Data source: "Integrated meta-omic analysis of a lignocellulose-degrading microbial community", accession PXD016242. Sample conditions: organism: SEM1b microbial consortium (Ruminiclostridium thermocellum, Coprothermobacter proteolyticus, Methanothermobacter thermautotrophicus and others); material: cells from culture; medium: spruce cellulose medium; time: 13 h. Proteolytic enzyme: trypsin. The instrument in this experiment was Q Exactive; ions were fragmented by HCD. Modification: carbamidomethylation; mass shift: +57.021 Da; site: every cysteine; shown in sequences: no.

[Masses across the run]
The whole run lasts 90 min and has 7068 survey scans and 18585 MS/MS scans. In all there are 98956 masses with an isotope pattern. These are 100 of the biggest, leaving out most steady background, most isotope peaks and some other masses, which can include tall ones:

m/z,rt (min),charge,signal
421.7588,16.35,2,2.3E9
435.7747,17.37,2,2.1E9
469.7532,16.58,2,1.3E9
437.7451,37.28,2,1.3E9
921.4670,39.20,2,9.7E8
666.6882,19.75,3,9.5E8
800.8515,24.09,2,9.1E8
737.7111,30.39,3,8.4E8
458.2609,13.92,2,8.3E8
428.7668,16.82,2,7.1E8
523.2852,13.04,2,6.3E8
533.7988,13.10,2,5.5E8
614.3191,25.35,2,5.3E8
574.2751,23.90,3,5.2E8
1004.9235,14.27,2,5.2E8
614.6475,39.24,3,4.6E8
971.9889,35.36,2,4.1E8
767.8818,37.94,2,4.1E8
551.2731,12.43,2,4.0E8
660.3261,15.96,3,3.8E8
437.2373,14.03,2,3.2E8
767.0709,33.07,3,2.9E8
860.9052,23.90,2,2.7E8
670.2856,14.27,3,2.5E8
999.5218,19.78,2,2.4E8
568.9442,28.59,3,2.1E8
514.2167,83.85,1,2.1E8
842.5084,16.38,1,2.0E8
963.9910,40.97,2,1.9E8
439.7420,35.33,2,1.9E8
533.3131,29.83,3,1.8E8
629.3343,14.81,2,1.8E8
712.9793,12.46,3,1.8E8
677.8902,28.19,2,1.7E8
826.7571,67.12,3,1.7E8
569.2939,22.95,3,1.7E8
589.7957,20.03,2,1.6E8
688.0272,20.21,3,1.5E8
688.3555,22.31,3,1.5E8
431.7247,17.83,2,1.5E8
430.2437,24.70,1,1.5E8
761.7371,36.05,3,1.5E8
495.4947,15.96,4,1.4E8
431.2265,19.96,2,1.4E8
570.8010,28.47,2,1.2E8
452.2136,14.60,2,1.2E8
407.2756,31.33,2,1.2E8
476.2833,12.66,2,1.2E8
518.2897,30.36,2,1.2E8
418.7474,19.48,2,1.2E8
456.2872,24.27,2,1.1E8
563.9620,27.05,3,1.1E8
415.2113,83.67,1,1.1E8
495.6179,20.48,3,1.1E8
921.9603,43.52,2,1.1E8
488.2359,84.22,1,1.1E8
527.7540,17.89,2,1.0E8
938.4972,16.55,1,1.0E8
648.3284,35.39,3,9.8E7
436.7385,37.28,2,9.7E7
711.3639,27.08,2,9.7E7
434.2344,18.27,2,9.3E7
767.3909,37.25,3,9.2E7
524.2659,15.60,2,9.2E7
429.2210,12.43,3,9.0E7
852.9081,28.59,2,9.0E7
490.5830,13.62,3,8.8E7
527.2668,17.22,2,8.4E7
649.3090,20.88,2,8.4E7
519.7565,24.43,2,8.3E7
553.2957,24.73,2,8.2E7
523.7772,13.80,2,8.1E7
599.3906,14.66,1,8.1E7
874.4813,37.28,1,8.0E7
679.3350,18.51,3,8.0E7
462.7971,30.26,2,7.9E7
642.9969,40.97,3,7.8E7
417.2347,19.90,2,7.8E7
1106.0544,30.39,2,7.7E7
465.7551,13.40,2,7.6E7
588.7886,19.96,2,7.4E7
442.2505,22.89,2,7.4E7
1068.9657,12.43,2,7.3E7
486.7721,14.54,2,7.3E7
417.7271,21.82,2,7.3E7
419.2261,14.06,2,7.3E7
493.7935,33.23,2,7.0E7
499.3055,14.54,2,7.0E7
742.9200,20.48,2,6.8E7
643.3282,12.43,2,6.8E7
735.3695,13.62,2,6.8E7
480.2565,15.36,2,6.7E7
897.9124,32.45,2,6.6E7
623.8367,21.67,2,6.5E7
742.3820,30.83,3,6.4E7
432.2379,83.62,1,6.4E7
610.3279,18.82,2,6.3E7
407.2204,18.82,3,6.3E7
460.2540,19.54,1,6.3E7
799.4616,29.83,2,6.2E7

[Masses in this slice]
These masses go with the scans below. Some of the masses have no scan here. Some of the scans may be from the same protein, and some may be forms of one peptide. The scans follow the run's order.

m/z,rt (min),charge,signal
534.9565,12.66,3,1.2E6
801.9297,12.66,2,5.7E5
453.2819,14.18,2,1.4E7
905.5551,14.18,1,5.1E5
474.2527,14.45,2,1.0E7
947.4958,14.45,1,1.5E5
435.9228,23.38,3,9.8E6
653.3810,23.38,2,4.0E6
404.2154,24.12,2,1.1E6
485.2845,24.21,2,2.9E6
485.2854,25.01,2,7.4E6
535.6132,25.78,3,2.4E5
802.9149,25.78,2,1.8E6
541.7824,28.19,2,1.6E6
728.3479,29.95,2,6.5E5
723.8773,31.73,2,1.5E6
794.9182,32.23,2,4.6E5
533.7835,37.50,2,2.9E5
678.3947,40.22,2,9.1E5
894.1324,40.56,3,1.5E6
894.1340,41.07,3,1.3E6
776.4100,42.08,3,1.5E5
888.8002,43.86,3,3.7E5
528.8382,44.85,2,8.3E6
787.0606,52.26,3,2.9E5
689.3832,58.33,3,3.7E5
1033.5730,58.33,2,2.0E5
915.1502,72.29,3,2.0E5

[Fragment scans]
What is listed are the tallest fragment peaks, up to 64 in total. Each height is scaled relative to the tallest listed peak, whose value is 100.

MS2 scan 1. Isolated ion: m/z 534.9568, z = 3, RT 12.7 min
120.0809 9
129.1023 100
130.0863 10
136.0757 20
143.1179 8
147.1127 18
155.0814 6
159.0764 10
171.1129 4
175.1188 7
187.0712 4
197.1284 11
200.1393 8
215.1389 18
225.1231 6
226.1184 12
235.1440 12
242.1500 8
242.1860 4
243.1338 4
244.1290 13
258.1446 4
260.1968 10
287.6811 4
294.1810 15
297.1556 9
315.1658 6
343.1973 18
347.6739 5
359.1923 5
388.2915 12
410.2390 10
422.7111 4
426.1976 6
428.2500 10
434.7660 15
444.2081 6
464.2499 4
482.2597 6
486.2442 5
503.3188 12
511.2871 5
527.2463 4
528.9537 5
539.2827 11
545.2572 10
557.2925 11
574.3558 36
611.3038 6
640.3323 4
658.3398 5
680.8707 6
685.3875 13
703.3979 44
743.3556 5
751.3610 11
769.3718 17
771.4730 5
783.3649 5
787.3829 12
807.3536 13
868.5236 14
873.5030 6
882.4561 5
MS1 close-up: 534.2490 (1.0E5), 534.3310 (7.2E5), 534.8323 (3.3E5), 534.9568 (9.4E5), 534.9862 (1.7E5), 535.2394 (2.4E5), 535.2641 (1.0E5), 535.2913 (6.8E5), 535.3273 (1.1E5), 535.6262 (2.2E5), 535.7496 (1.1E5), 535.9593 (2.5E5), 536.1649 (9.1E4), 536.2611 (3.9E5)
Annotated peaks: 147.1127: y1, 260.1968: y2, 388.2915: y3, 503.3188: y4, 574.3558: y5, 287.6811: y5(2+), 703.3979: y6, 873.5030: y8, 680.8707: y12(2+), 243.1338: b2, 787.3829: b7, 129.1023: y1-H2O, 130.0863: y1-NH3, 242.1860: y2-H2O, 685.3875: y6-H2O, 343.1973: y6-H2O(2+), 428.2500: y8-H2O(2+), 225.1231: b2-H2O, 482.2597: b4-H2O, 611.3038: b5-H2O, 769.3718: b7-H2O, 882.4561: b8-H2O, 215.1389: a2, 528.9537: precursor-H2O(3+), 143.1179: internal-GL-CO, 159.0764: internal-TG, 171.1129: internal-GL, 187.0712: internal-AD, 244.1290: internal-DK, 258.1446: internal-KE, 315.1658: internal-ADK, 444.2081: internal-EADK
Best hit: ELKEETGLEADKIK
Est. probability: 0.99
Protein: NUDIX hydrolase (Cthe_0674, A3DD80, Acetivibrio thermocellus)

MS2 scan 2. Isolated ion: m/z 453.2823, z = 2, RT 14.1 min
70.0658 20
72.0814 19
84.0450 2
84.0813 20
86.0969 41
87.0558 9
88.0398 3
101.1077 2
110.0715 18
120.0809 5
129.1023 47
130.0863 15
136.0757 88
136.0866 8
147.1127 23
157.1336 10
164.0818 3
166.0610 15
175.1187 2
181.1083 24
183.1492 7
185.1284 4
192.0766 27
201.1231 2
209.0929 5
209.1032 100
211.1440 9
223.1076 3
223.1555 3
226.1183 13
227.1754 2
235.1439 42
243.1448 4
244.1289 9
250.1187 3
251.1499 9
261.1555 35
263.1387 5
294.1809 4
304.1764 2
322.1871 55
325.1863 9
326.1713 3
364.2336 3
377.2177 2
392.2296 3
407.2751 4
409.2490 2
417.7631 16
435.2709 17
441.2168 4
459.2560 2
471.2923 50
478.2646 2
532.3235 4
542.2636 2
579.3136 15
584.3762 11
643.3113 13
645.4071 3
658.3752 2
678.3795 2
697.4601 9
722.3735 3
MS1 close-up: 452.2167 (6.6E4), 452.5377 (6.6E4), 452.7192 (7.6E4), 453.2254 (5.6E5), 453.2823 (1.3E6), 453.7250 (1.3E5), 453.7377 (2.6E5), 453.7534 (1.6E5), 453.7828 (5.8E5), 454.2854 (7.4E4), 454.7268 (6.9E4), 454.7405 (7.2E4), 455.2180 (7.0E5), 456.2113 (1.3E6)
Annotated peaks: 147.1127: y1, 261.1555: y2, 471.2923: y4, 584.3762: y5, 697.4601: y6, 417.7631: y7(2+), 209.1032: b2, 322.1871: b3, 435.2709: b4, 532.3235: b5, 645.4071: b6, 129.1023: y1-H2O, 130.0863: y1-NH3, 243.1448: y2-H2O, 244.1289: y2-NH3, 409.2490: y7-NH3(2+), 304.1764: b3-H2O, 181.1083: a2, 407.2751: a4, 183.1492: internal-IP-CO, 211.1440: internal-IP, 223.1555: internal-HL-CO, 227.1754: internal-LI, 251.1499: internal-HL, 325.1863: internal-PIN, 364.2336: internal-HLI, 70.0658: imm(P), 84.0813: imm(K-NH3), 86.0969: imm(L/I), 87.0558: imm(N), 101.1077: imm(K), 110.0715: imm(H)
Best hit: AHLIPINK
Est. probability: 0.99
Protein: 2-oxoglutarate ferredoxin oxidoreductase, gamma subunit (SAMN05660923_01078, A0A1H2VCQ9, Tepidimicrobium xylanilyticum)

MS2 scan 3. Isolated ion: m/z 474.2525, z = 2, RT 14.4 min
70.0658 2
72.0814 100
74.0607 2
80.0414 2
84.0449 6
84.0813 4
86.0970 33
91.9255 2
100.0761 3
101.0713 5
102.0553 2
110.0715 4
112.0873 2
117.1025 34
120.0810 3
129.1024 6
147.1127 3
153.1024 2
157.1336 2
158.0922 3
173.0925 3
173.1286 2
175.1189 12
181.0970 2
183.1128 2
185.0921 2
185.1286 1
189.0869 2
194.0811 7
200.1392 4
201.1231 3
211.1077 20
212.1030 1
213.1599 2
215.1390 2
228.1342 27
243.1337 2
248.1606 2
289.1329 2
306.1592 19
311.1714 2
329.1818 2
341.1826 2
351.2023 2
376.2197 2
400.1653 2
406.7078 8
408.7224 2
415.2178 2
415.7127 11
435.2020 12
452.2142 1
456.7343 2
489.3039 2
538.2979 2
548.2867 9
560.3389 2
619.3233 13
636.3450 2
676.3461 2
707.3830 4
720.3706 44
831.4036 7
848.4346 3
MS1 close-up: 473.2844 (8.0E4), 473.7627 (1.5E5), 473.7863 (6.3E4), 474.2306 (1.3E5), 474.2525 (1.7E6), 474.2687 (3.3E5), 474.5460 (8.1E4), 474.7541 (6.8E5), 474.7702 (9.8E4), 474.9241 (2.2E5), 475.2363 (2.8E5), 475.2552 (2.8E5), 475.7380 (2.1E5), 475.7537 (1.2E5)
Annotated peaks: 175.1189: y1, 306.1592: y2, 435.2020: y3, 548.2867: y4, 619.3233: y5, 720.3706: y6, 848.4346: y7, 228.1342: b2, 329.1818: b3, 158.0922: y1-NH3, 289.1329: y2-NH3, 831.4036: y7-NH3, 415.7127: y7-H2O(2+), 211.1077: b2-NH3, 311.1714: b3-H2O, 200.1392: a2, 157.1336: internal-AI-CO, 173.0925: internal-TA, 185.1286: internal-AI, 215.1390: internal-IE-CO, 243.1337: internal-IE, 415.2178: internal-TAIE, 72.0814: imm(V), 74.0607: imm(T), 84.0449: imm(E-H2O), 86.0970: imm(L/I), 101.0713: imm(Q), 102.0553: imm(E), 112.0873: imm(R-NH3)
Best hit: VQTAIEMR
Est. probability: 0.99
Protein: Uridylate kinase (pyrH, A3DE57, Acetivibrio thermocellus)

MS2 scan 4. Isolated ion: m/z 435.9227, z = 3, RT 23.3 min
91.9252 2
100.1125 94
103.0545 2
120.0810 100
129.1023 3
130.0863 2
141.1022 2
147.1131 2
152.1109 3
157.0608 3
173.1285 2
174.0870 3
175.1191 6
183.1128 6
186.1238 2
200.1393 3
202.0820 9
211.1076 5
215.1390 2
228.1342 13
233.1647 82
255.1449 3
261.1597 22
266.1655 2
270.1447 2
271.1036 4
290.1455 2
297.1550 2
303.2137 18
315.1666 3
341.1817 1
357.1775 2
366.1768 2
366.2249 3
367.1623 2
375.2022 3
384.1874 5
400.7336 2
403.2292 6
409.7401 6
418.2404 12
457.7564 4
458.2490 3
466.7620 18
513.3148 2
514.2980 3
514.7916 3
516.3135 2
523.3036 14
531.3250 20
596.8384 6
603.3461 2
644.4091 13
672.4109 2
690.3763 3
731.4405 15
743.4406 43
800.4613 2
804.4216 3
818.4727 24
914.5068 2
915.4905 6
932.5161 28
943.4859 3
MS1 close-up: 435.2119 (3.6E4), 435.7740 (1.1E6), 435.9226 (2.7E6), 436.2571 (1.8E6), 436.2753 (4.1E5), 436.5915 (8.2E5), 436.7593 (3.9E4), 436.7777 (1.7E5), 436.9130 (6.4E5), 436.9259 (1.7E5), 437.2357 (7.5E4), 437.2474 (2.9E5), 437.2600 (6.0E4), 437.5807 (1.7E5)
Annotated peaks: 147.1131: y1, 418.2404: y3, 531.3250: y4, 266.1655: y4(2+), 644.4091: y5, 731.4405: y6, 366.2249: y6(2+), 818.4727: y7, 409.7401: y7(2+), 932.5161: y8, 466.7620: y8(2+), 523.3036: y9(2+), 596.8384: y10(2+), 261.1597: b2, 129.1023: y1-H2O, 130.0863: y1-NH3, 513.3148: y4-H2O, 800.4613: y7-H2O, 400.7336: y7-H2O(2+), 914.5068: y8-H2O, 915.4905: y8-NH3, 457.7564: y8-H2O(2+), 458.2490: y8-NH3(2+), 514.2980: y9-H2O(2+), 514.7916: y9-NH3(2+), 233.1647: a2, 120.0810: imm(F)
Best hit: LFINSSLIE(me)QK
Est. probability: 0.90
Protein: 2-oxoglutarate ferredoxin oxidoreductase, gamma subunit (SAMN05660923_01078, A0A1H2VCQ9, Tepidimicrobium xylanilyticum)

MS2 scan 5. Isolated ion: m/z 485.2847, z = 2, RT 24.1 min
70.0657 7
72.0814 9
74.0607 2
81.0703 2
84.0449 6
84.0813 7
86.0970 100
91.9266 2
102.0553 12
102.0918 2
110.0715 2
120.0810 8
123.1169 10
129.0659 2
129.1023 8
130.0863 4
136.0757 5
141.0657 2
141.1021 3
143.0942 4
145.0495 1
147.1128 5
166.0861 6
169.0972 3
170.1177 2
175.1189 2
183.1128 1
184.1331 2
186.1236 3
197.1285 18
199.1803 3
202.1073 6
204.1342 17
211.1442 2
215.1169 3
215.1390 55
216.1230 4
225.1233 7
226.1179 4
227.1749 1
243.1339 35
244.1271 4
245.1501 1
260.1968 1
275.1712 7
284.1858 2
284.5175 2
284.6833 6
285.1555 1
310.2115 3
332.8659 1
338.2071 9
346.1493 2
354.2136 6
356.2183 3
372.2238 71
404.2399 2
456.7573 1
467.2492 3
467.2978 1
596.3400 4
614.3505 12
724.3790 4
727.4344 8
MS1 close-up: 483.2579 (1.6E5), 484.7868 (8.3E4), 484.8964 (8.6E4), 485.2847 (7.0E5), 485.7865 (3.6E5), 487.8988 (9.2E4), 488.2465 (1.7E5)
Annotated peaks: 147.1128: y1, 204.1342: y2, 275.1712: y3, 372.2238: y4, 614.3505: y6, 727.4344: y7, 243.1339: b2, 356.2183: b3, 129.1023: y1-H2O, 130.0863: y1-NH3, 186.1236: y2-H2O, 354.2136: y4-H2O, 596.3400: y6-H2O, 225.1233: b2-H2O, 338.2071: b3-H2O, 467.2492: b4-H2O, 102.0553: a1, 215.1390: a2, 129.0659: internal-AG, 141.1021: internal-PA-CO, 169.0972: internal-PA, 199.1803: internal-LL-CO, 211.1442: internal-LP, 226.1179: internal-PAG, 227.1749: internal-LL, 70.0657: imm(P), 84.0449: imm(E-H2O), 84.0813: imm(K-NH3), 86.0970: imm(L/I)
Best hit: ELLELPAGK
Est. probability: 0.98
Protein: NUDIX hydrolase (Cthe_0674, A3DD80, Acetivibrio thermocellus)

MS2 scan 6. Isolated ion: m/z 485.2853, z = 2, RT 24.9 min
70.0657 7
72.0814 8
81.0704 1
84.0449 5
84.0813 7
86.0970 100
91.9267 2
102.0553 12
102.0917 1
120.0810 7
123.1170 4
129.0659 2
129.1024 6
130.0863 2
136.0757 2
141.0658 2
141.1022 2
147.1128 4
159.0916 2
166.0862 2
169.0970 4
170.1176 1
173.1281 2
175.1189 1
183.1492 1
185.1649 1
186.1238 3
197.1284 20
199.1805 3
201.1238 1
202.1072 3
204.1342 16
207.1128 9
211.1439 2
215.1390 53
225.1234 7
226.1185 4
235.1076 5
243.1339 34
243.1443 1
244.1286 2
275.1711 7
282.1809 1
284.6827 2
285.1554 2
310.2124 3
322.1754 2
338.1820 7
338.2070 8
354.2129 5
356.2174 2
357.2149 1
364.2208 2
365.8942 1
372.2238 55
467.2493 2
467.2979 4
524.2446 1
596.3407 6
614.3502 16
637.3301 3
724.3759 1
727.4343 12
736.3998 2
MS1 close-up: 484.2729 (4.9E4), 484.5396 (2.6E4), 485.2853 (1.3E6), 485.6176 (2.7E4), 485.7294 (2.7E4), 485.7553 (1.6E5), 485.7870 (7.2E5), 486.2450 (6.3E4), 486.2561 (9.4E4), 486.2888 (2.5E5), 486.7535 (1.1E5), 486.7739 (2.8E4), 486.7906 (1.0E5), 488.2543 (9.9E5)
Same precursor as scan 5. The peaks in common include that scan's b2, b3, y1, y2, y3, y4, y6 and y7.
Annotated peaks: 147.1128: y1, 204.1342: y2, 275.1711: y3, 372.2238: y4, 614.3502: y6, 727.4343: y7, 364.2208: y7(2+), 243.1339: b2, 356.2174: b3, 129.1024: y1-H2O, 130.0863: y1-NH3, 186.1238: y2-H2O, 354.2129: y4-H2O, 596.3407: y6-H2O, 225.1234: b2-H2O, 338.2070: b3-H2O, 467.2493: b4-H2O, 102.0553: a1, 215.1390: a2, 129.0659: internal-AG, 141.1022: internal-PA-CO, 169.0970: internal-PA, 183.1492: internal-LP-CO, 211.1439: internal-LP, 226.1185: internal-PAG, 282.1809: internal-LPA, 70.0657: imm(P), 84.0449: imm(E-H2O), 84.0813: imm(K-NH3), 86.0970: imm(L/I)
Best hit: ELLELPAGK
Est. probability: 0.98
Protein: NUDIX hydrolase (Cthe_0674, A3DD80, Acetivibrio thermocellus)

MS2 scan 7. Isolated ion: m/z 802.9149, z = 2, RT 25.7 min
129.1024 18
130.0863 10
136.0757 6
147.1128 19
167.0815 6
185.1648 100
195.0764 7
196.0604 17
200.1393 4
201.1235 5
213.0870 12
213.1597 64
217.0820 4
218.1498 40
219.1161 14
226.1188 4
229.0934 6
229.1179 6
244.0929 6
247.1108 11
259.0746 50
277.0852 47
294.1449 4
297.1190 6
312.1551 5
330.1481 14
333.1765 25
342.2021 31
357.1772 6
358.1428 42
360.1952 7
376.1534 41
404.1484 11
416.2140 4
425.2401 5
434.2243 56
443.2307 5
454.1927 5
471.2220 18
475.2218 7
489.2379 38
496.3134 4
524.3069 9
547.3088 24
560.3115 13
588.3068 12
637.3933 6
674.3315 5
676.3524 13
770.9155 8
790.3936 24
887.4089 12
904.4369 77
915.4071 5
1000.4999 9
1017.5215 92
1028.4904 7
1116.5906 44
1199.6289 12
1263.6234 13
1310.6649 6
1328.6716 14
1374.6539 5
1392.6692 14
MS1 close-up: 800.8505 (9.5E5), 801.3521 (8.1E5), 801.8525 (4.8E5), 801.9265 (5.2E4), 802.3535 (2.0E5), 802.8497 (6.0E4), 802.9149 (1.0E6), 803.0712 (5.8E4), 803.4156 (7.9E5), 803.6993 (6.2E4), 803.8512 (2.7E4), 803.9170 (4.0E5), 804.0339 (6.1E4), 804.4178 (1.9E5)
Annotated peaks: 147.1128: y1, 218.1498: y2, 333.1765: y3, 434.2243: y4, 547.3088: y5, 676.3524: y6, 790.3936: y7, 904.4369: y8, 1017.5215: y9, 1116.5906: y10, 1263.6234: y11, 1392.6692: y12, 213.1597: b2, 342.2021: b3, 489.2379: b4, 588.3068: b5, 129.1024: y1-H2O, 130.0863: y1-NH3, 200.1393: y2-H2O, 201.1235: y2-NH3, 416.2140: y4-H2O, 887.4089: y8-NH3, 1000.4999: y9-NH3, 1199.6289: y11-CH4SO, 1328.6716: y12-CH4SO, 1374.6539: y12-H2O, 425.2401: b4-CH4SO, 471.2220: b4-H2O, 524.3069: b5-CH4SO, 637.3933: b6-CH4SO, 185.1648: a2, 560.3115: a5, 770.9155: precursor-CH4SO(2+), 217.0820: internal-TD, 219.1161: internal-M(ox)V-CO, 229.0934: internal-NN, 229.1179: internal-VE, 244.0929: internal-NE, 247.1108: internal-M(ox)V, 259.0746: internal-EM(ox)-H2O, 277.0852: internal-EM(ox), 357.1772: internal-NEI, 358.1428: internal-VEM(ox)-H2O, 360.1952: internal-M(ox)VL, 376.1534: internal-VEM(ox), 475.2218: internal-VEM(ox)V
Best hit: LVEM(ox)VLNNEITDAK
Est. probability: 0.99
Protein: NUDIX hydrolase (Cthe_0674, A3DD80, Acetivibrio thermocellus)

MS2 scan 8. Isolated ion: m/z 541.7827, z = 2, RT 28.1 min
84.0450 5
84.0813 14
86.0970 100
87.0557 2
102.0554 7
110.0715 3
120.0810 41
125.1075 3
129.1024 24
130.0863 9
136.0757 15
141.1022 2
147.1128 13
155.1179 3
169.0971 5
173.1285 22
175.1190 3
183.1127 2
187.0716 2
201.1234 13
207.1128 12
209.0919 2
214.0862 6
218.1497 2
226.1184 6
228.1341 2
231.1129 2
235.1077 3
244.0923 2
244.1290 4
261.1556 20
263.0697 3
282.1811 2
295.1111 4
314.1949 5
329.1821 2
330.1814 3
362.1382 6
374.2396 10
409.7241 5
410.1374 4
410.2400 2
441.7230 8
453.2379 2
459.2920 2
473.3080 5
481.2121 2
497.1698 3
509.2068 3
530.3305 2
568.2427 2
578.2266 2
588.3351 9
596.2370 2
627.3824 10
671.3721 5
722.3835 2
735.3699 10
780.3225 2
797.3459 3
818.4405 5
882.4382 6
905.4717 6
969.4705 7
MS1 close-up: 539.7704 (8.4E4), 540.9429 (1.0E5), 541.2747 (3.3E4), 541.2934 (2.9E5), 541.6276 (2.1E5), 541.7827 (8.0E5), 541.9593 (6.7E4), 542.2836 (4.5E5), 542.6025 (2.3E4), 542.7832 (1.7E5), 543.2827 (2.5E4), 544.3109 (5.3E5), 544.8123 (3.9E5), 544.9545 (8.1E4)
Annotated peaks: 147.1128: y1, 261.1556: y2, 374.2396: y3, 473.3080: y4, 588.3351: y5, 735.3699: y6, 882.4382: y7, 441.7230: y7(2+), 969.4705: y8, 201.1234: b2, 129.1024: y1-H2O, 130.0863: y1-NH3, 244.1290: y2-NH3, 671.3721: y6-CH4SO, 818.4405: y7-CH4SO, 409.7241: y7-CH4SO(2+), 905.4717: y8-CH4SO, 183.1127: b2-H2O, 330.1814: b3-H2O, 173.1285: a2, 207.1128: internal-SF-CO, 228.1341: internal-IN, 235.1077: internal-SF, 263.0697: internal-M(ox)D, 295.1111: internal-FM(ox), 362.1382: internal-M(ox)DV, 410.1374: internal-FM(ox)D, 497.1698: internal-SFM(ox)D, 509.2068: internal-FM(ox)DV, 84.0813: imm(K-NH3), 86.0970: imm(L/I), 87.0557: imm(N), 120.0810: imm(F)
Best hit: LSFM(ox)DVINK
Est. probability: 0.99
Protein: Uridylate kinase (pyrH, A3DE57, Acetivibrio thermocellus)
Probably co-isolated: DKYFNEVVPALQAK [z=3] - 218.1497: y2, 459.2920: y4, 530.3305: y5, 627.3824: y6, 797.3459: b6

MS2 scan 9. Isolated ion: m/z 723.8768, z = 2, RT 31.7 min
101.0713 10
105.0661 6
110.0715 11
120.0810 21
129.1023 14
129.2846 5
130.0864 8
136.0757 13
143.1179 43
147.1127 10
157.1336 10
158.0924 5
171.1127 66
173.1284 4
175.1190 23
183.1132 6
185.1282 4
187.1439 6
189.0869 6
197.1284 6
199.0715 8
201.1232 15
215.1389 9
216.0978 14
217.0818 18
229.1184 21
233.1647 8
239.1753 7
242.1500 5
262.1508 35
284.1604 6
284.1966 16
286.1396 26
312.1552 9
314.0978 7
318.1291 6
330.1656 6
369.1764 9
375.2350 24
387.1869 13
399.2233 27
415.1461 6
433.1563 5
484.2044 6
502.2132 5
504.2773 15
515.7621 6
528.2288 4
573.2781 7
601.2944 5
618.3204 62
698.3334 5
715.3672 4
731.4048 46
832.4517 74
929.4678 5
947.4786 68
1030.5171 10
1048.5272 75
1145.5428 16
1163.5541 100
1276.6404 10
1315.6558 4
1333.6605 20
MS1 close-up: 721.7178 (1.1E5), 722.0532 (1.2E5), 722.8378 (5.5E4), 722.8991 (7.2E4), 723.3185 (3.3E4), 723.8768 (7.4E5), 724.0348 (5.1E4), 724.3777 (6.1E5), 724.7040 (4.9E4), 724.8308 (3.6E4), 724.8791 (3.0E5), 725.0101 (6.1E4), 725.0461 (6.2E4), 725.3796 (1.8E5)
Annotated peaks: 175.1190: y1, 262.1508: y2, 375.2350: y3, 504.2773: y4, 618.3204: y5, 731.4048: y6, 832.4517: y7, 947.4786: y8, 1048.5272: y9, 1163.5541: y10, 1276.6404: y11, 1333.6605: y12, 171.1127: b2, 284.1966: b3, 399.2233: b4, 158.0924: y1-NH3, 601.2944: y5-NH3, 929.4678: y8-H2O, 1030.5171: y9-H2O, 515.7621: y9-H2O(2+), 1145.5428: y10-H2O, 573.2781: y10-H2O(2+), 1315.6558: y12-H2O, 698.3334: b7-H2O, 143.1179: a2, 715.3672: precursor-NH3(2+), 173.1284: internal-IS-CO, 183.1132: internal-IS-H2O, 187.1439: internal-TI-CO, 189.0869: internal-DT-CO, 197.1284: internal-TI-H2O, 199.0715: internal-DT-H2O, 201.1232: internal-IS, 215.1389: internal-TI, 217.0818: internal-DT, 229.1184: internal-LD, 286.1396: internal-GLD, 312.1552: internal-LDT-H2O, 318.1291: internal-TDT, 330.1656: internal-LDT, 387.1869: internal-GLDT, 433.1563: internal-DTDT
Best hit: LGLDTDTINEISR
Est. probability: 0.99
Protein: Uridylate kinase (pyrH, A3DE57, Acetivibrio thermocellus)

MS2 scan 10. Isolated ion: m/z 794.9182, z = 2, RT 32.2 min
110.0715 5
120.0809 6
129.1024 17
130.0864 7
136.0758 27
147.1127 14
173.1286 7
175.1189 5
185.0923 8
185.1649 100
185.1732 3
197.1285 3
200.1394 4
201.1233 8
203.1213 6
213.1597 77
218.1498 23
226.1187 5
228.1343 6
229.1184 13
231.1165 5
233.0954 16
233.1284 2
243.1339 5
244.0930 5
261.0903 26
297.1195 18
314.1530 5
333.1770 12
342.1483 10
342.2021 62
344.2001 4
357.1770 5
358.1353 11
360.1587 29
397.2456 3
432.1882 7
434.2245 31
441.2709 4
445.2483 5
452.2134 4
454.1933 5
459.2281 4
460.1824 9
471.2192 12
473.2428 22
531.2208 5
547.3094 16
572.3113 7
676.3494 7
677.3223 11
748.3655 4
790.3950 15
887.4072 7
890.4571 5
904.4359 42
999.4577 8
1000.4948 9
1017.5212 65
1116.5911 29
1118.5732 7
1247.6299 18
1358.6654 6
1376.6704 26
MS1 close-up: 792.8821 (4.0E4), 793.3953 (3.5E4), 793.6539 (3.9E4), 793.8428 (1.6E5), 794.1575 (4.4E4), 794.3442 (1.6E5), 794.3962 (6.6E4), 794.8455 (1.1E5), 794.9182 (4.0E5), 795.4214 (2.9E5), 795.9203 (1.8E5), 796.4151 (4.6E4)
Relative to scan 7, this peptide measures about 15.99 Da lighter. The peaks in common include scan 7's y3, y4, y5, y6, y7, y8, y9 and y10. Shifted by that mass: scan 7's b4 to 473.2428, b5 to 572.3113, y11 to 1247.6299, y12 to 1376.6704.
Annotated peaks: 147.1127: y1, 218.1498: y2, 333.1770: y3, 434.2245: y4, 547.3094: y5, 676.3494: y6, 790.3950: y7, 904.4359: y8, 1017.5212: y9, 1116.5911: y10, 1247.6299: y11, 1376.6704: y12, 213.1597: b2, 342.2021: b3, 473.2428: b4, 572.3113: b5, 129.1024: y1-H2O, 130.0864: y1-NH3, 200.1394: y2-H2O, 201.1233: y2-NH3, 887.4072: y8-NH3, 1000.4948: y9-NH3, 1358.6654: y12-H2O, 185.1649: a2, 445.2483: a4, 203.1213: internal-MV-CO, 228.1343: internal-LN, 229.1184: internal-VE, 231.1165: internal-MV, 233.0954: internal-EM-CO, 243.1339: internal-EI, 244.0930: internal-NE, 261.0903: internal-EM, 342.1483: internal-VEM-H2O, 344.2001: internal-MVL, 357.1770: internal-NEI, 358.1353: internal-NNE, 360.1587: internal-VEM, 459.2281: internal-VEMV, 471.2192: internal-LNNE
Best hit: LVEMVLNNEITDAK
Est. probability: 0.99
Protein: NUDIX hydrolase (Cthe_0674, A3DD80, Acetivibrio thermocellus)

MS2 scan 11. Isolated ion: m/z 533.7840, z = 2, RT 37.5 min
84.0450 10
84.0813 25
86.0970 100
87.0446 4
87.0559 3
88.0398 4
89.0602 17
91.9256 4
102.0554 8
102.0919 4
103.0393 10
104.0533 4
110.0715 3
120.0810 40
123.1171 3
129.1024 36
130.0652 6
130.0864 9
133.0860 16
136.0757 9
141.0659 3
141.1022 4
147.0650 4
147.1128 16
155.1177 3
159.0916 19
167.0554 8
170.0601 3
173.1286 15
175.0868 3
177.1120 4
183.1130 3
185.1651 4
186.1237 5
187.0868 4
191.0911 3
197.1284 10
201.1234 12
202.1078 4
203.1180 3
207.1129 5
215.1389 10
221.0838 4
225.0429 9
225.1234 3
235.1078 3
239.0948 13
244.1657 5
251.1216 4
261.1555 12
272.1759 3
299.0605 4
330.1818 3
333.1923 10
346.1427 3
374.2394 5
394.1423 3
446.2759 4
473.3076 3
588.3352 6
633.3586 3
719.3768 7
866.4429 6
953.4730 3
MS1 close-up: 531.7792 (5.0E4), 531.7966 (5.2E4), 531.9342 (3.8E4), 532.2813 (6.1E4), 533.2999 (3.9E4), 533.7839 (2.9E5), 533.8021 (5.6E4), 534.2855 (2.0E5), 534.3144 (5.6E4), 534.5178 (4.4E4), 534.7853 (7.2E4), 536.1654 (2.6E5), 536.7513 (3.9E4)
Against scan 8, this peptide measures about 16.00 Da lighter. Shared peaks include scan 8's b2, y1, y2, y3, y4 and y5. Moved by the same mass: that scan's y6 to 719.3768, y7 to 866.4429, y8 to 953.4730.
Annotated peaks: 147.1128: y1, 261.1555: y2, 374.2394: y3, 473.3076: y4, 588.3352: y5, 719.3768: y6, 866.4429: y7, 953.4730: y8, 201.1234: b2, 129.1024: y1-H2O, 130.0864: y1-NH3, 183.1130: b2-H2O, 330.1818: b3-H2O, 173.1286: a2, 207.1129: internal-SF-CO, 235.1078: internal-SF, 346.1427: internal-MDV, 394.1423: internal-FMD, 84.0813: imm(K-NH3), 86.0970: imm(L/I), 87.0559: imm(N), 88.0398: imm(D), 104.0533: imm(M), 120.0810: imm(F)
Best hit: LSFMDVINK
Est. probability: 0.99
Protein: Uridylate kinase (pyrH, A3DE57, Acetivibrio thermocellus)

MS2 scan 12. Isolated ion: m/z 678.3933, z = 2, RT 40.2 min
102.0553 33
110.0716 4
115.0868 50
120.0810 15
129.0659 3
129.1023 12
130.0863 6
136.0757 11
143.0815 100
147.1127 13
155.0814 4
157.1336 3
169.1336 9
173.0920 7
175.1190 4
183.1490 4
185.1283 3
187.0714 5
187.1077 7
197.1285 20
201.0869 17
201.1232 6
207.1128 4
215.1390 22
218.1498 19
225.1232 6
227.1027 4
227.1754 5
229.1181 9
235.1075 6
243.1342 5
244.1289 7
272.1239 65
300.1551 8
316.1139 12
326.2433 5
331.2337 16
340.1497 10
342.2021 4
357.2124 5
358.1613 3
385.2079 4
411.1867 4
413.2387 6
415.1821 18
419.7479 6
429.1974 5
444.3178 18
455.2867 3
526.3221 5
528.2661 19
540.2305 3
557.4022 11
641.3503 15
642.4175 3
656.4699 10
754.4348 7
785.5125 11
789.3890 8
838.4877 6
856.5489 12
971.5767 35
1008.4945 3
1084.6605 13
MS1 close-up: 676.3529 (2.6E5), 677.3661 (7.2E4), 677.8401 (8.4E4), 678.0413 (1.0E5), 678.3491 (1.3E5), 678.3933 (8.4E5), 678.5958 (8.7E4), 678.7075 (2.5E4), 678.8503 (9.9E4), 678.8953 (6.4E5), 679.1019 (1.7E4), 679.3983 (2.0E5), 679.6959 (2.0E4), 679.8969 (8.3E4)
Annotated peaks: 147.1127: y1, 218.1498: y2, 331.2337: y3, 444.3178: y4, 557.4022: y5, 656.4699: y6, 785.5125: y7, 856.5489: y8, 971.5767: y9, 1084.6605: y10, 143.0815: b2, 272.1239: b3, 385.2079: b4, 129.1023: y1-H2O, 130.0863: y1-NH3, 201.1232: y2-NH3, 115.0868: a2, 244.1289: a3, 357.2124: a4, 157.1336: internal-LA-CO, 173.0920: internal-AE-CO, 185.1283: internal-LA, 187.0714: internal-DA, 201.0869: internal-AE, 215.1390: internal-EI-CO, 225.1232: internal-EI-H2O, 227.1754: internal-IL, 229.1181: internal-ID, 243.1342: internal-EI, 300.1551: internal-IDA, 316.1139: internal-DAE, 326.2433: internal-VIL, 340.1497: internal-EID-H2O, 342.2021: internal-EVI, 358.1613: internal-EID, 413.2387: internal-AEVI, 415.1821: internal-DAEV, 429.1974: internal-AEID, 455.2867: internal-EVIL, 102.0553: imm(E)
Best hit: AAEIDAEVILLAK
Est. probability: 0.99
Protein: Uridylate kinase (pyrH, A3DE57, Acetivibrio thermocellus)

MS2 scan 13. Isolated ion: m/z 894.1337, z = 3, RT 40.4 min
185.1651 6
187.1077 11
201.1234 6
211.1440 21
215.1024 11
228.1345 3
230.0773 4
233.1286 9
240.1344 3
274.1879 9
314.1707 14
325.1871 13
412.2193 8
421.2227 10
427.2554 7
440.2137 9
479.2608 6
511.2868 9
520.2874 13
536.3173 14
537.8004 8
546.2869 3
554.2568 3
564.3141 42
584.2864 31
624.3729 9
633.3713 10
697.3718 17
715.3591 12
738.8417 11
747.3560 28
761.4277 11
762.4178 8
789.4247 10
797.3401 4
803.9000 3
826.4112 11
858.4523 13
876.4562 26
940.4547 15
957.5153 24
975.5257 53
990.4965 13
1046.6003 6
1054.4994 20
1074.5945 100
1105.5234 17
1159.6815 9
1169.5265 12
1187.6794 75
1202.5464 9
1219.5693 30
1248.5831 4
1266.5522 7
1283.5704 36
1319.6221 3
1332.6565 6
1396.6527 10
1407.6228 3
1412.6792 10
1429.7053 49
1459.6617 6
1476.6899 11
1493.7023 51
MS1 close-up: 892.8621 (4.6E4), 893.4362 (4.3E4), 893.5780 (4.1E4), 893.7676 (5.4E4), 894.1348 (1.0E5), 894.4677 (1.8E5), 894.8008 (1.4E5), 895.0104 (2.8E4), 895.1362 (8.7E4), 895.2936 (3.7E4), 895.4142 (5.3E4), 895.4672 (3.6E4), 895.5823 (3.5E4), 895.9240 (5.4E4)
Annotated peaks: 274.1879: y2, 421.2227: y3, 584.2864: y4, 697.3718: y5, 826.4112: y6, 940.4547: y7, 1054.4994: y8, 1169.5265: y9, 1283.5704: y10, 1396.6527: y11, 1493.7023: y12, 747.3560: y12(2+), 803.9000: y13(2+), 215.1024: b2, 314.1707: b3, 427.2554: b4, 564.3141: b5, 789.4247: b8, 876.4562: b9, 975.5257: b10, 1074.5945: b11, 537.8004: b11(2+), 1187.6794: b12, 520.2874: y4-CH4SO, 633.3713: y5-CH4SO, 762.4178: y6-CH4SO, 990.4965: y8-CH4SO, 1105.5234: y9-CH4SO, 1219.5693: y10-CH4SO, 1266.5522: y10-NH3, 1332.6565: y11-CH4SO, 1429.7053: y12-CH4SO, 1476.6899: y12-NH3, 715.3591: y12-CH4SO(2+), 738.8417: y12-NH3(2+), 858.4523: b9-H2O, 957.5153: b10-H2O, 479.2608: b10-H2O(2+), 187.1077: a2, 536.3173: a5, 761.4277: a8, 1046.6003: a11, 1159.6815: a12, 211.1440: internal-IP, 228.1345: internal-IN, 230.0773: internal-ND, 325.1871: internal-PIN, 412.2193: internal-PGASV, 440.2137: internal-PIND, 511.2868: internal-PGASVV, 554.2568: internal-PINDN
Best hit: DVVLHPGASVVIPINDNNEIYM(ox)VR
Est. probability: 0.99
Protein: NUDIX hydrolase (Cthe_0674, A3DD80, Acetivibrio thermocellus)

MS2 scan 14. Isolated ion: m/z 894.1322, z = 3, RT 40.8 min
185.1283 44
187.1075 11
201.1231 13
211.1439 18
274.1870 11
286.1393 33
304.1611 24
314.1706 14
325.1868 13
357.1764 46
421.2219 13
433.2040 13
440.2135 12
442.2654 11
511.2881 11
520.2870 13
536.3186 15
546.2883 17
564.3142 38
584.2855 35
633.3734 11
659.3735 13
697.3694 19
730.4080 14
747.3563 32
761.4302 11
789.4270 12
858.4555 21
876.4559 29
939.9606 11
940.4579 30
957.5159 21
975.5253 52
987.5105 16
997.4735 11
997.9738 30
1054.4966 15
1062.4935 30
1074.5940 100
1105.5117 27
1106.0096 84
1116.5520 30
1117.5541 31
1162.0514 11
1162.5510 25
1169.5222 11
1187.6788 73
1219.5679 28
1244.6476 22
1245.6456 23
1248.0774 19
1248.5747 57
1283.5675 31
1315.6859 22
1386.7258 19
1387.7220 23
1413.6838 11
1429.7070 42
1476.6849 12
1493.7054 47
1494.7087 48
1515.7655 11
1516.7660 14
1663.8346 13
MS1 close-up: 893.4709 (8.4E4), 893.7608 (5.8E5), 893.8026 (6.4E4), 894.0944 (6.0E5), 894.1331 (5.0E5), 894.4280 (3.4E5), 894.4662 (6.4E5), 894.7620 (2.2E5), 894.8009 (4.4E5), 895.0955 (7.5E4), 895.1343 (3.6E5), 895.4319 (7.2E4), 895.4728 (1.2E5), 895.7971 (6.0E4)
The same precursor as scan 13 and at about the same time. Recurring here: scan 13's y4, y5, y7, y8, y9, y10, y12 and y12(2+).
Annotated peaks: 274.1870: y2, 421.2219: y3, 584.2855: y4, 697.3694: y5, 940.4579: y7, 1054.4966: y8, 1169.5222: y9, 1283.5675: y10, 1493.7054: y12, 747.3563: y12(2+), 314.1706: b3, 564.3142: b5, 789.4270: b8, 876.4559: b9, 975.5253: b10, 1074.5940: b11, 1187.6788: b12, 520.2870: y4-CH4SO, 633.3734: y5-CH4SO, 1219.5679: y10-CH4SO, 1429.7070: y12-CH4SO, 1476.6849: y12-NH3, 957.5159: b10-H2O, 187.1075: a2, 536.3186: a5, 761.4302: a8, 211.1439: internal-IP, 325.1868: internal-PIN, 357.1764: internal-NEI, 440.2135: internal-PIND, 511.2881: internal-PGASVV, 1494.7087: y12 iso1
Best hit: DVVLHPGASVVIPINDNNEIYM(ox)VR
Est. probability: 0.99
Protein: NUDIX hydrolase (Cthe_0674, A3DD80, Acetivibrio thermocellus)

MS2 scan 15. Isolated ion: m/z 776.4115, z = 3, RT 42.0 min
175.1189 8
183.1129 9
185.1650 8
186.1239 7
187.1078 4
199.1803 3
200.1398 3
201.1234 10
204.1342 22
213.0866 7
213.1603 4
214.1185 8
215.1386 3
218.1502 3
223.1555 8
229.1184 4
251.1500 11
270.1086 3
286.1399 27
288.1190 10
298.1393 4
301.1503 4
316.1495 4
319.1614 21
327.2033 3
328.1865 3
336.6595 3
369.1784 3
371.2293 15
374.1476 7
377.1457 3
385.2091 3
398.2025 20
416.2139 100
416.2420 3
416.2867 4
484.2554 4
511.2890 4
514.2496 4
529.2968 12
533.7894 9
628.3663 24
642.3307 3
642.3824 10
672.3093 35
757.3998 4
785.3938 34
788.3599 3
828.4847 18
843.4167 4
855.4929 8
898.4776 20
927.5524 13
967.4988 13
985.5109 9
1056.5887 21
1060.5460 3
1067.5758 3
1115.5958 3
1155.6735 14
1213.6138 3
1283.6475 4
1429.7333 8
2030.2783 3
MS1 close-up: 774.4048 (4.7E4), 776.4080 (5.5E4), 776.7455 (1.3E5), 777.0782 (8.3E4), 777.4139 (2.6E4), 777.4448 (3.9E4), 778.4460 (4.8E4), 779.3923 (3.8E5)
Annotated peaks: 204.1342: y2, 319.1614: y3, 416.2139: y4, 529.2968: y5, 642.3824: y6, 371.2293: y7(2+), 855.4929: y8, 1429.7333: y13, 251.1500: b2, 672.3093: b6, 336.6595: b6(2+), 785.3938: b7, 898.4776: b8, 985.5109: b9, 1213.6138: b11, 843.4167: b15(2+), 186.1239: y2-H2O, 187.1078: y2-NH3, 301.1503: y3-H2O, 398.2025: y4-H2O, 967.4988: b9-H2O, 484.2554: b9-H2O(2+), 533.7894: b10-H2O(2+), 223.1555: a2, 757.3998: a7, 183.1129: internal-IS-H2O, 185.1650: internal-VL-CO, 201.1234: internal-IS, 213.0866: internal-PN(deam), 213.1603: internal-VL, 214.1185: internal-VN, 229.1184: internal-VE, 270.1086: internal-PN(deam)G, 298.1393: internal-SVE-H2O, 316.1495: internal-SVE, 327.2033: internal-NVL, 374.1476: internal-CVN
Best hit: HIYSGNIISVECVNVLLPN(deam)GK
Est. probability: 0.99
Protein: NUDIX hydrolase (Cthe_0674, A3DD80, Acetivibrio thermocellus)

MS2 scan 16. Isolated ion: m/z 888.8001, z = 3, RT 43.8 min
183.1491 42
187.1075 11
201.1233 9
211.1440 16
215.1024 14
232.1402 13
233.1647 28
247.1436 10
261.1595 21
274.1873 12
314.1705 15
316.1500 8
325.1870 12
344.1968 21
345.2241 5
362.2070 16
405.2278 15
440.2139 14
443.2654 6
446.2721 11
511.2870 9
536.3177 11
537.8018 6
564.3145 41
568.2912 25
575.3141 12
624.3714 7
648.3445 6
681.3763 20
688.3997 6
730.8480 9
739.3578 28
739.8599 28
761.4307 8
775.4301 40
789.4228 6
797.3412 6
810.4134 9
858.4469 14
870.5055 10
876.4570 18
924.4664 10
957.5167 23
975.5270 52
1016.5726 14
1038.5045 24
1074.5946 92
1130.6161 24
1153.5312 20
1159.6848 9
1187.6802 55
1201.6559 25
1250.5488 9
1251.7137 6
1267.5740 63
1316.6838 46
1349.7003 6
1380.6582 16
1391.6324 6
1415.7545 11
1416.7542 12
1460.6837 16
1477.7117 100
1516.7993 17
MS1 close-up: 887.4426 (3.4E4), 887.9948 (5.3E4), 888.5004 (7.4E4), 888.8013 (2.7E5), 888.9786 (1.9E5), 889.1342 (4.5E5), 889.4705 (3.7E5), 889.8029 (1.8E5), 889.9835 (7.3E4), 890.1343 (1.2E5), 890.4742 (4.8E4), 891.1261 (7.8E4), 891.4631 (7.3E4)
Against scan 14, this peptide measures about 16.00 Da lighter. Shared peaks include that scan's b3, b5, b8, b9, b10, b11, b12 and y2. Moved by the same mass: scan 14's y3 to 405.2278, y4 to 568.2912, y5 to 681.3763, y7 to 924.4664, y8 to 1038.5045.
Annotated peaks: 274.1873: y2, 405.2278: y3, 568.2912: y4, 681.3763: y5, 810.4134: y6, 924.4664: y7, 1038.5045: y8, 1153.5312: y9, 1267.5740: y10, 1380.6582: y11, 1477.7117: y12, 739.3578: y12(2+), 215.1024: b2, 314.1705: b3, 564.3145: b5, 789.4228: b8, 876.4570: b9, 975.5270: b10, 1074.5946: b11, 537.8018: b11(2+), 1187.6802: b12, 1250.5488: y10-NH3, 1460.6837: y12-NH3, 730.8480: y12-NH3(2+), 858.4469: b9-H2O, 957.5167: b10-H2O, 187.1075: a2, 536.3177: a5, 761.4307: a8, 1159.6848: a12, 183.1491: internal-IP-CO, 211.1440: internal-IP, 325.1870: internal-PIN, 440.2139: internal-PIND, 511.2870: internal-PGASVV, 739.8599: y12(2+) iso1
Best hit: DVVLHPGASVVIPINDNNEIYMVR
Est. probability: 0.99
Protein: NUDIX hydrolase (Cthe_0674, A3DD80, Acetivibrio thermocellus)

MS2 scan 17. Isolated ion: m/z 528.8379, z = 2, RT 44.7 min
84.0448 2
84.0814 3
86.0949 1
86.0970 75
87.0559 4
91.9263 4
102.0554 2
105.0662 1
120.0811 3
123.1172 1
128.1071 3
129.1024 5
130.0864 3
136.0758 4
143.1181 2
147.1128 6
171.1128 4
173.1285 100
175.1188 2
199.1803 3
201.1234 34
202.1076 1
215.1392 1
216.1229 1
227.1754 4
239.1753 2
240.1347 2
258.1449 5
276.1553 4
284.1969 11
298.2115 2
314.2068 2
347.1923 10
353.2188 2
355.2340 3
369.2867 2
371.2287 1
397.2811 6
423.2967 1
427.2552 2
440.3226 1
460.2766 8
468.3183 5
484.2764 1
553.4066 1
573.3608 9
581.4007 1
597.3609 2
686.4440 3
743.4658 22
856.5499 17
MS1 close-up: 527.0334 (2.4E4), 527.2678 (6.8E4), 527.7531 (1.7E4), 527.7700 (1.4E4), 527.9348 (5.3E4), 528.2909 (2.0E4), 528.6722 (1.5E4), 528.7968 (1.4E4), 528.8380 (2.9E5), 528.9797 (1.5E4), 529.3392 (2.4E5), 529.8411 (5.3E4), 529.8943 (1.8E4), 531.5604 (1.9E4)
Annotated peaks: 147.1128: y1, 276.1553: y2, 347.1923: y3, 460.2766: y4, 573.3608: y5, 686.4440: y6, 743.4658: y7, 856.5499: y8, 201.1234: b2, 314.2068: b3, 371.2287: b4, 129.1024: y1-H2O, 130.0864: y1-NH3, 258.1449: y2-H2O, 353.2188: b4-H2O, 173.1285: a2, 143.1181: internal-IG-CO, 171.1128: internal-IG, 199.1803: internal-II-CO, 227.1754: internal-II, 284.1969: internal-IIG, 298.2115: internal-LLA, 397.2811: internal-IIGI, 427.2552: internal-LLAE, 84.0448: imm(E-H2O), 84.0814: imm(K-NH3), 86.0970: imm(L/I), 102.0554: imm(E)
Best hit: SIIGILLAEK
Est. probability: 0.99
Protein: NUDIX hydrolase (Cthe_0674, A3DD80, Acetivibrio thermocellus)

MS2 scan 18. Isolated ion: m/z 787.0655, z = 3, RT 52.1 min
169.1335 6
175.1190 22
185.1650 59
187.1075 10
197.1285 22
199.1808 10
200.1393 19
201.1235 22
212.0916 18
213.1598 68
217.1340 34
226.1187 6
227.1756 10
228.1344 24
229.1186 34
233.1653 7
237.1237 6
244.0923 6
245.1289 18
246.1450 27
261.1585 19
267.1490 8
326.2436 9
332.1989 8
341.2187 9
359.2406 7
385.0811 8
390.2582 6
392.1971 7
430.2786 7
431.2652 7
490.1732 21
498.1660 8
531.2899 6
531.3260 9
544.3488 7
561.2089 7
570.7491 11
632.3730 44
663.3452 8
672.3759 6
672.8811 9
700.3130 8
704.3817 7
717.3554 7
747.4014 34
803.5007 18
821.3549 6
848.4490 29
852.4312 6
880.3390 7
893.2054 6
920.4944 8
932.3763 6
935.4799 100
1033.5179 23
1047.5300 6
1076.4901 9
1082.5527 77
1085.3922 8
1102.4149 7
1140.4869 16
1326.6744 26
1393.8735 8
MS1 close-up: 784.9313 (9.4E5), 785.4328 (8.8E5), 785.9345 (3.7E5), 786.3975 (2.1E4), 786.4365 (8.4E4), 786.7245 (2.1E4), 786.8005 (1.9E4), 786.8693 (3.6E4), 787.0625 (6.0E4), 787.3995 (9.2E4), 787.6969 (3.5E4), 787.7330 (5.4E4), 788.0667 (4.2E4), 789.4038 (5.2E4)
Annotated peaks: 175.1190: y1, 359.2406: y3, 430.2786: y4, 531.3260: y5, 632.3730: y6, 747.4014: y7, 848.4490: y8, 935.4799: y9, 1082.5527: y10, 1326.6744: y12, 213.1598: b2, 326.2436: b3, 544.3488: b5, 704.3817: b6, 1033.5179: b10, 185.1650: a2, 217.1340: internal-PF-CO, 233.1653: internal-IF-CO, 245.1289: internal-PF, 261.1585: internal-IF, 332.1989: internal-IFA, 392.1971: internal-PFF, 431.2652: internal-VIFA
Best hit: IVIFACGTGNPFFSTDTTAALR
Est. probability: 0.99
Protein: Uridylate kinase (pyrH, A3DE57, Acetivibrio thermocellus)

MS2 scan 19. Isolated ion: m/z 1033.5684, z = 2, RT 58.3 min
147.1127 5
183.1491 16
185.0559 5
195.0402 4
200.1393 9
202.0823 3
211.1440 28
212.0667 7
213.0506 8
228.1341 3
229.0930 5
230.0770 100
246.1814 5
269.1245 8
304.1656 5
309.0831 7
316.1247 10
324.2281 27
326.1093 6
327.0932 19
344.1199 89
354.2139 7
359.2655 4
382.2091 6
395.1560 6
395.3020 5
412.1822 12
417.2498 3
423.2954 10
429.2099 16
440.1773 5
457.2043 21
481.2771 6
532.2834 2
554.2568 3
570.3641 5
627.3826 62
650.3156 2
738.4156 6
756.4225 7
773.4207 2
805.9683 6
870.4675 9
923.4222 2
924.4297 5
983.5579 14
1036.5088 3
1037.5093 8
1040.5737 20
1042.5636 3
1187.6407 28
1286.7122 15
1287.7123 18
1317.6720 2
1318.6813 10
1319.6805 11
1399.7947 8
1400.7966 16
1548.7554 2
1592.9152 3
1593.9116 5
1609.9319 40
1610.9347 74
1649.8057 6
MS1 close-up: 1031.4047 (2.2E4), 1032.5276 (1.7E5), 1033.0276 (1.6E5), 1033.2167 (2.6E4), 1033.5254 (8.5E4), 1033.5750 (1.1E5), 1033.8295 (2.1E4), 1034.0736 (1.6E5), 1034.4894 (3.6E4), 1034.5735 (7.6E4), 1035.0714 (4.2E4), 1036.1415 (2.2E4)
Annotated peaks: 147.1127: y1, 246.1814: y2, 359.2655: y3, 627.3826: y6, 756.4225: y7, 870.4675: y8, 983.5579: y9, 1040.5737: y10, 1187.6407: y11, 1286.7122: y12, 1399.7947: y13, 1609.9319: y15, 230.0770: b2, 344.1199: b3, 457.2043: b4, 554.2568: b5, 738.4156: y7-H2O, 1592.9152: y15-NH3, 212.0667: b2-H2O, 213.0506: b2-NH3, 326.1093: b3-H2O, 327.0932: b3-NH3, 440.1773: b4-NH3, 650.3156: b6-NH3, 202.0823: a2, 316.1247: a3, 429.2099: a4, 183.1491: internal-IP-CO, 200.1393: internal-NI-CO, 211.1440: internal-IP, 228.1341: internal-NI, 229.0930: internal-NN, 269.1245: internal-PGN, 304.1656: internal-VFG, 324.2281: internal-IPI, 382.2091: internal-PGNI, 417.2498: internal-IVFG, 423.2954: internal-PIIV, 481.2771: internal-PGNIV, 570.3641: internal-PIIVF, 1287.7123: y12 iso1, 1610.9347: y15 iso1
Best hit: DNNIPIIVFGLNEPGNIVK
Est. probability: 0.99
Protein: Uridylate kinase (pyrH, A3DE57, Acetivibrio thermocellus)

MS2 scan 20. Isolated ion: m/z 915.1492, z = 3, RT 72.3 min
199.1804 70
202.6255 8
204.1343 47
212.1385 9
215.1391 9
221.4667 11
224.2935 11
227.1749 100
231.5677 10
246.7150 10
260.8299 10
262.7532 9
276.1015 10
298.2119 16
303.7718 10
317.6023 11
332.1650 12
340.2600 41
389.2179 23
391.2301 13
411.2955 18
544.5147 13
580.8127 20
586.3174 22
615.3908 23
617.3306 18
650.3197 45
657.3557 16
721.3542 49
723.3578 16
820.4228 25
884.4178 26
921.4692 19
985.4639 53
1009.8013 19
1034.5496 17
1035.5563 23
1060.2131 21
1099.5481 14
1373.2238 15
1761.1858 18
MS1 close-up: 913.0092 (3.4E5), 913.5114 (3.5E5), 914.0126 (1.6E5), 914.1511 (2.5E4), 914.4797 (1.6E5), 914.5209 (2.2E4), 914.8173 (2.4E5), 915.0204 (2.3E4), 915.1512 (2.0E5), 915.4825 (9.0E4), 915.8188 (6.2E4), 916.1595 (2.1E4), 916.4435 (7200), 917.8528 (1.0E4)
Annotated peaks: 204.1343: y2, 650.3197: y6, 721.3542: y7, 884.4178: y8, 985.4639: y9, 227.1749: b2, 340.2600: b3, 411.2955: b4, 615.3908: b6, 586.3174: y6-CH4SO, 657.3557: y7-CH4SO, 820.4228: y8-CH4SO, 921.4692: y9-CH4SO, 1034.5496: y10-CH4SO, 199.1804: a2, 215.1391: internal-LT, 276.1015: internal-AGM(ox), 298.2119: internal-IIA, 389.2179: internal-IAGF, 1035.5563: y10-CH4SO iso1
Best hit: LIIAGFGGQGVMAMGQLLTYAGM(ox)IEGK selected as M+1
Est. probability: 0.85
Also possible: something else, 0.15
Protein: 2-oxoglutarate ferredoxin oxidoreductase, gamma subunit (SAMN05660923_01078, A0A1H2VCQ9, Tepidimicrobium xylanilyticum)

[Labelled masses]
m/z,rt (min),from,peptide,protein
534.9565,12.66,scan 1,ELKEETGLEADKIK,NUDIX hydrolase (A3DD80)
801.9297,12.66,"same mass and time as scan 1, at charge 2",ELKEETGLEADKIK,NUDIX hydrolase (A3DD80)
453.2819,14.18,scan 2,AHLIPINK,"2-oxoglutarate ferredoxin oxidoreductase, gamma subunit (A0A1H2VCQ9)"
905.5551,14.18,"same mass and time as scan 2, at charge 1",AHLIPINK,"2-oxoglutarate ferredoxin oxidoreductase, gamma subunit (A0A1H2VCQ9)"
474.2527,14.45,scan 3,VQTAIEMR,pyrH
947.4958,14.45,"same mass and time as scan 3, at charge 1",VQTAIEMR,pyrH
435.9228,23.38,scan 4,LFINSSLIE(me)QK,"2-oxoglutarate ferredoxin oxidoreductase, gamma subunit (A0A1H2VCQ9)"
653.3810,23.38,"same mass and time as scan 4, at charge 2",LFINSSLIE(me)QK,"2-oxoglutarate ferredoxin oxidoreductase, gamma subunit (A0A1H2VCQ9)"
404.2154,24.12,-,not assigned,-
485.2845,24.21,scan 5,ELLELPAGK,NUDIX hydrolase (A3DD80)
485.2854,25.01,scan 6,ELLELPAGK,NUDIX hydrolase (A3DD80)
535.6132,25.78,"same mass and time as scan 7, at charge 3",LVEM(ox)VLNNEITDAK,NUDIX hydrolase (A3DD80)
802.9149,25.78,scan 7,LVEM(ox)VLNNEITDAK,NUDIX hydrolase (A3DD80)
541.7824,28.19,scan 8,LSFM(ox)DVINK,pyrH
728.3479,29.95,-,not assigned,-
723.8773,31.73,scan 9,LGLDTDTINEISR,pyrH
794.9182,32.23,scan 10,LVEMVLNNEITDAK,NUDIX hydrolase (A3DD80)
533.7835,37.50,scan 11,LSFMDVINK,pyrH
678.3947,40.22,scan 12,AAEIDAEVILLAK,pyrH
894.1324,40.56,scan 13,DVVLHPGASVVIPINDNNEIYM(ox)VR,NUDIX hydrolase (A3DD80)
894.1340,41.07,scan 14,DVVLHPGASVVIPINDNNEIYM(ox)VR,NUDIX hydrolase (A3DD80)
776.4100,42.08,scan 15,HIYSGNIISVECVNVLLPN(deam)GK,NUDIX hydrolase (A3DD80)
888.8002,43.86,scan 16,DVVLHPGASVVIPINDNNEIYMVR,NUDIX hydrolase (A3DD80)
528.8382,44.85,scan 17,SIIGILLAEK,NUDIX hydrolase (A3DD80)
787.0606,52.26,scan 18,IVIFACGTGNPFFSTDTTAALR,pyrH
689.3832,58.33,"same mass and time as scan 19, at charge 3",DNNIPIIVFGLNEPGNIVK,pyrH
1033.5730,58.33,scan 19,DNNIPIIVFGLNEPGNIVK,pyrH
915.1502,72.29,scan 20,LIIAGFGGQGVMAMGQLLTYAGM(ox)IEGK selected as M+1,"2-oxoglutarate ferredoxin oxidoreductase, gamma subunit (A0A1H2VCQ9)"

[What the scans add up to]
- Scans 1, 5, 6, 7, 10, 13, 14, 15, 16 and 17: 6 peptides of NUDIX hydrolase (Cthe_0674, A3DD80, Acetivibrio thermocellus). These scans cover residues 12-32, 37-60, 69-77, 91-104 and 151-174 of its 182 residues.
- Scans 2, 4 and 20: 3 peptides of 2-oxoglutarate ferredoxin oxidoreductase, gamma subunit (SAMN05660923_01078, A0A1H2VCQ9, Tepidimicrobium xylanilyticum). These scans cover residues 5-31, 91-101 and 160-167 of its 185 residues.
- Scans 3, 8, 9, 11, 12, 18 and 19: 6 peptides of Uridylate kinase (pyrH, A3DE57, Acetivibrio thermocellus). These scans cover residues 24-36, 99-106, 126-160, 182-190 and 205-223 of its 235 residues.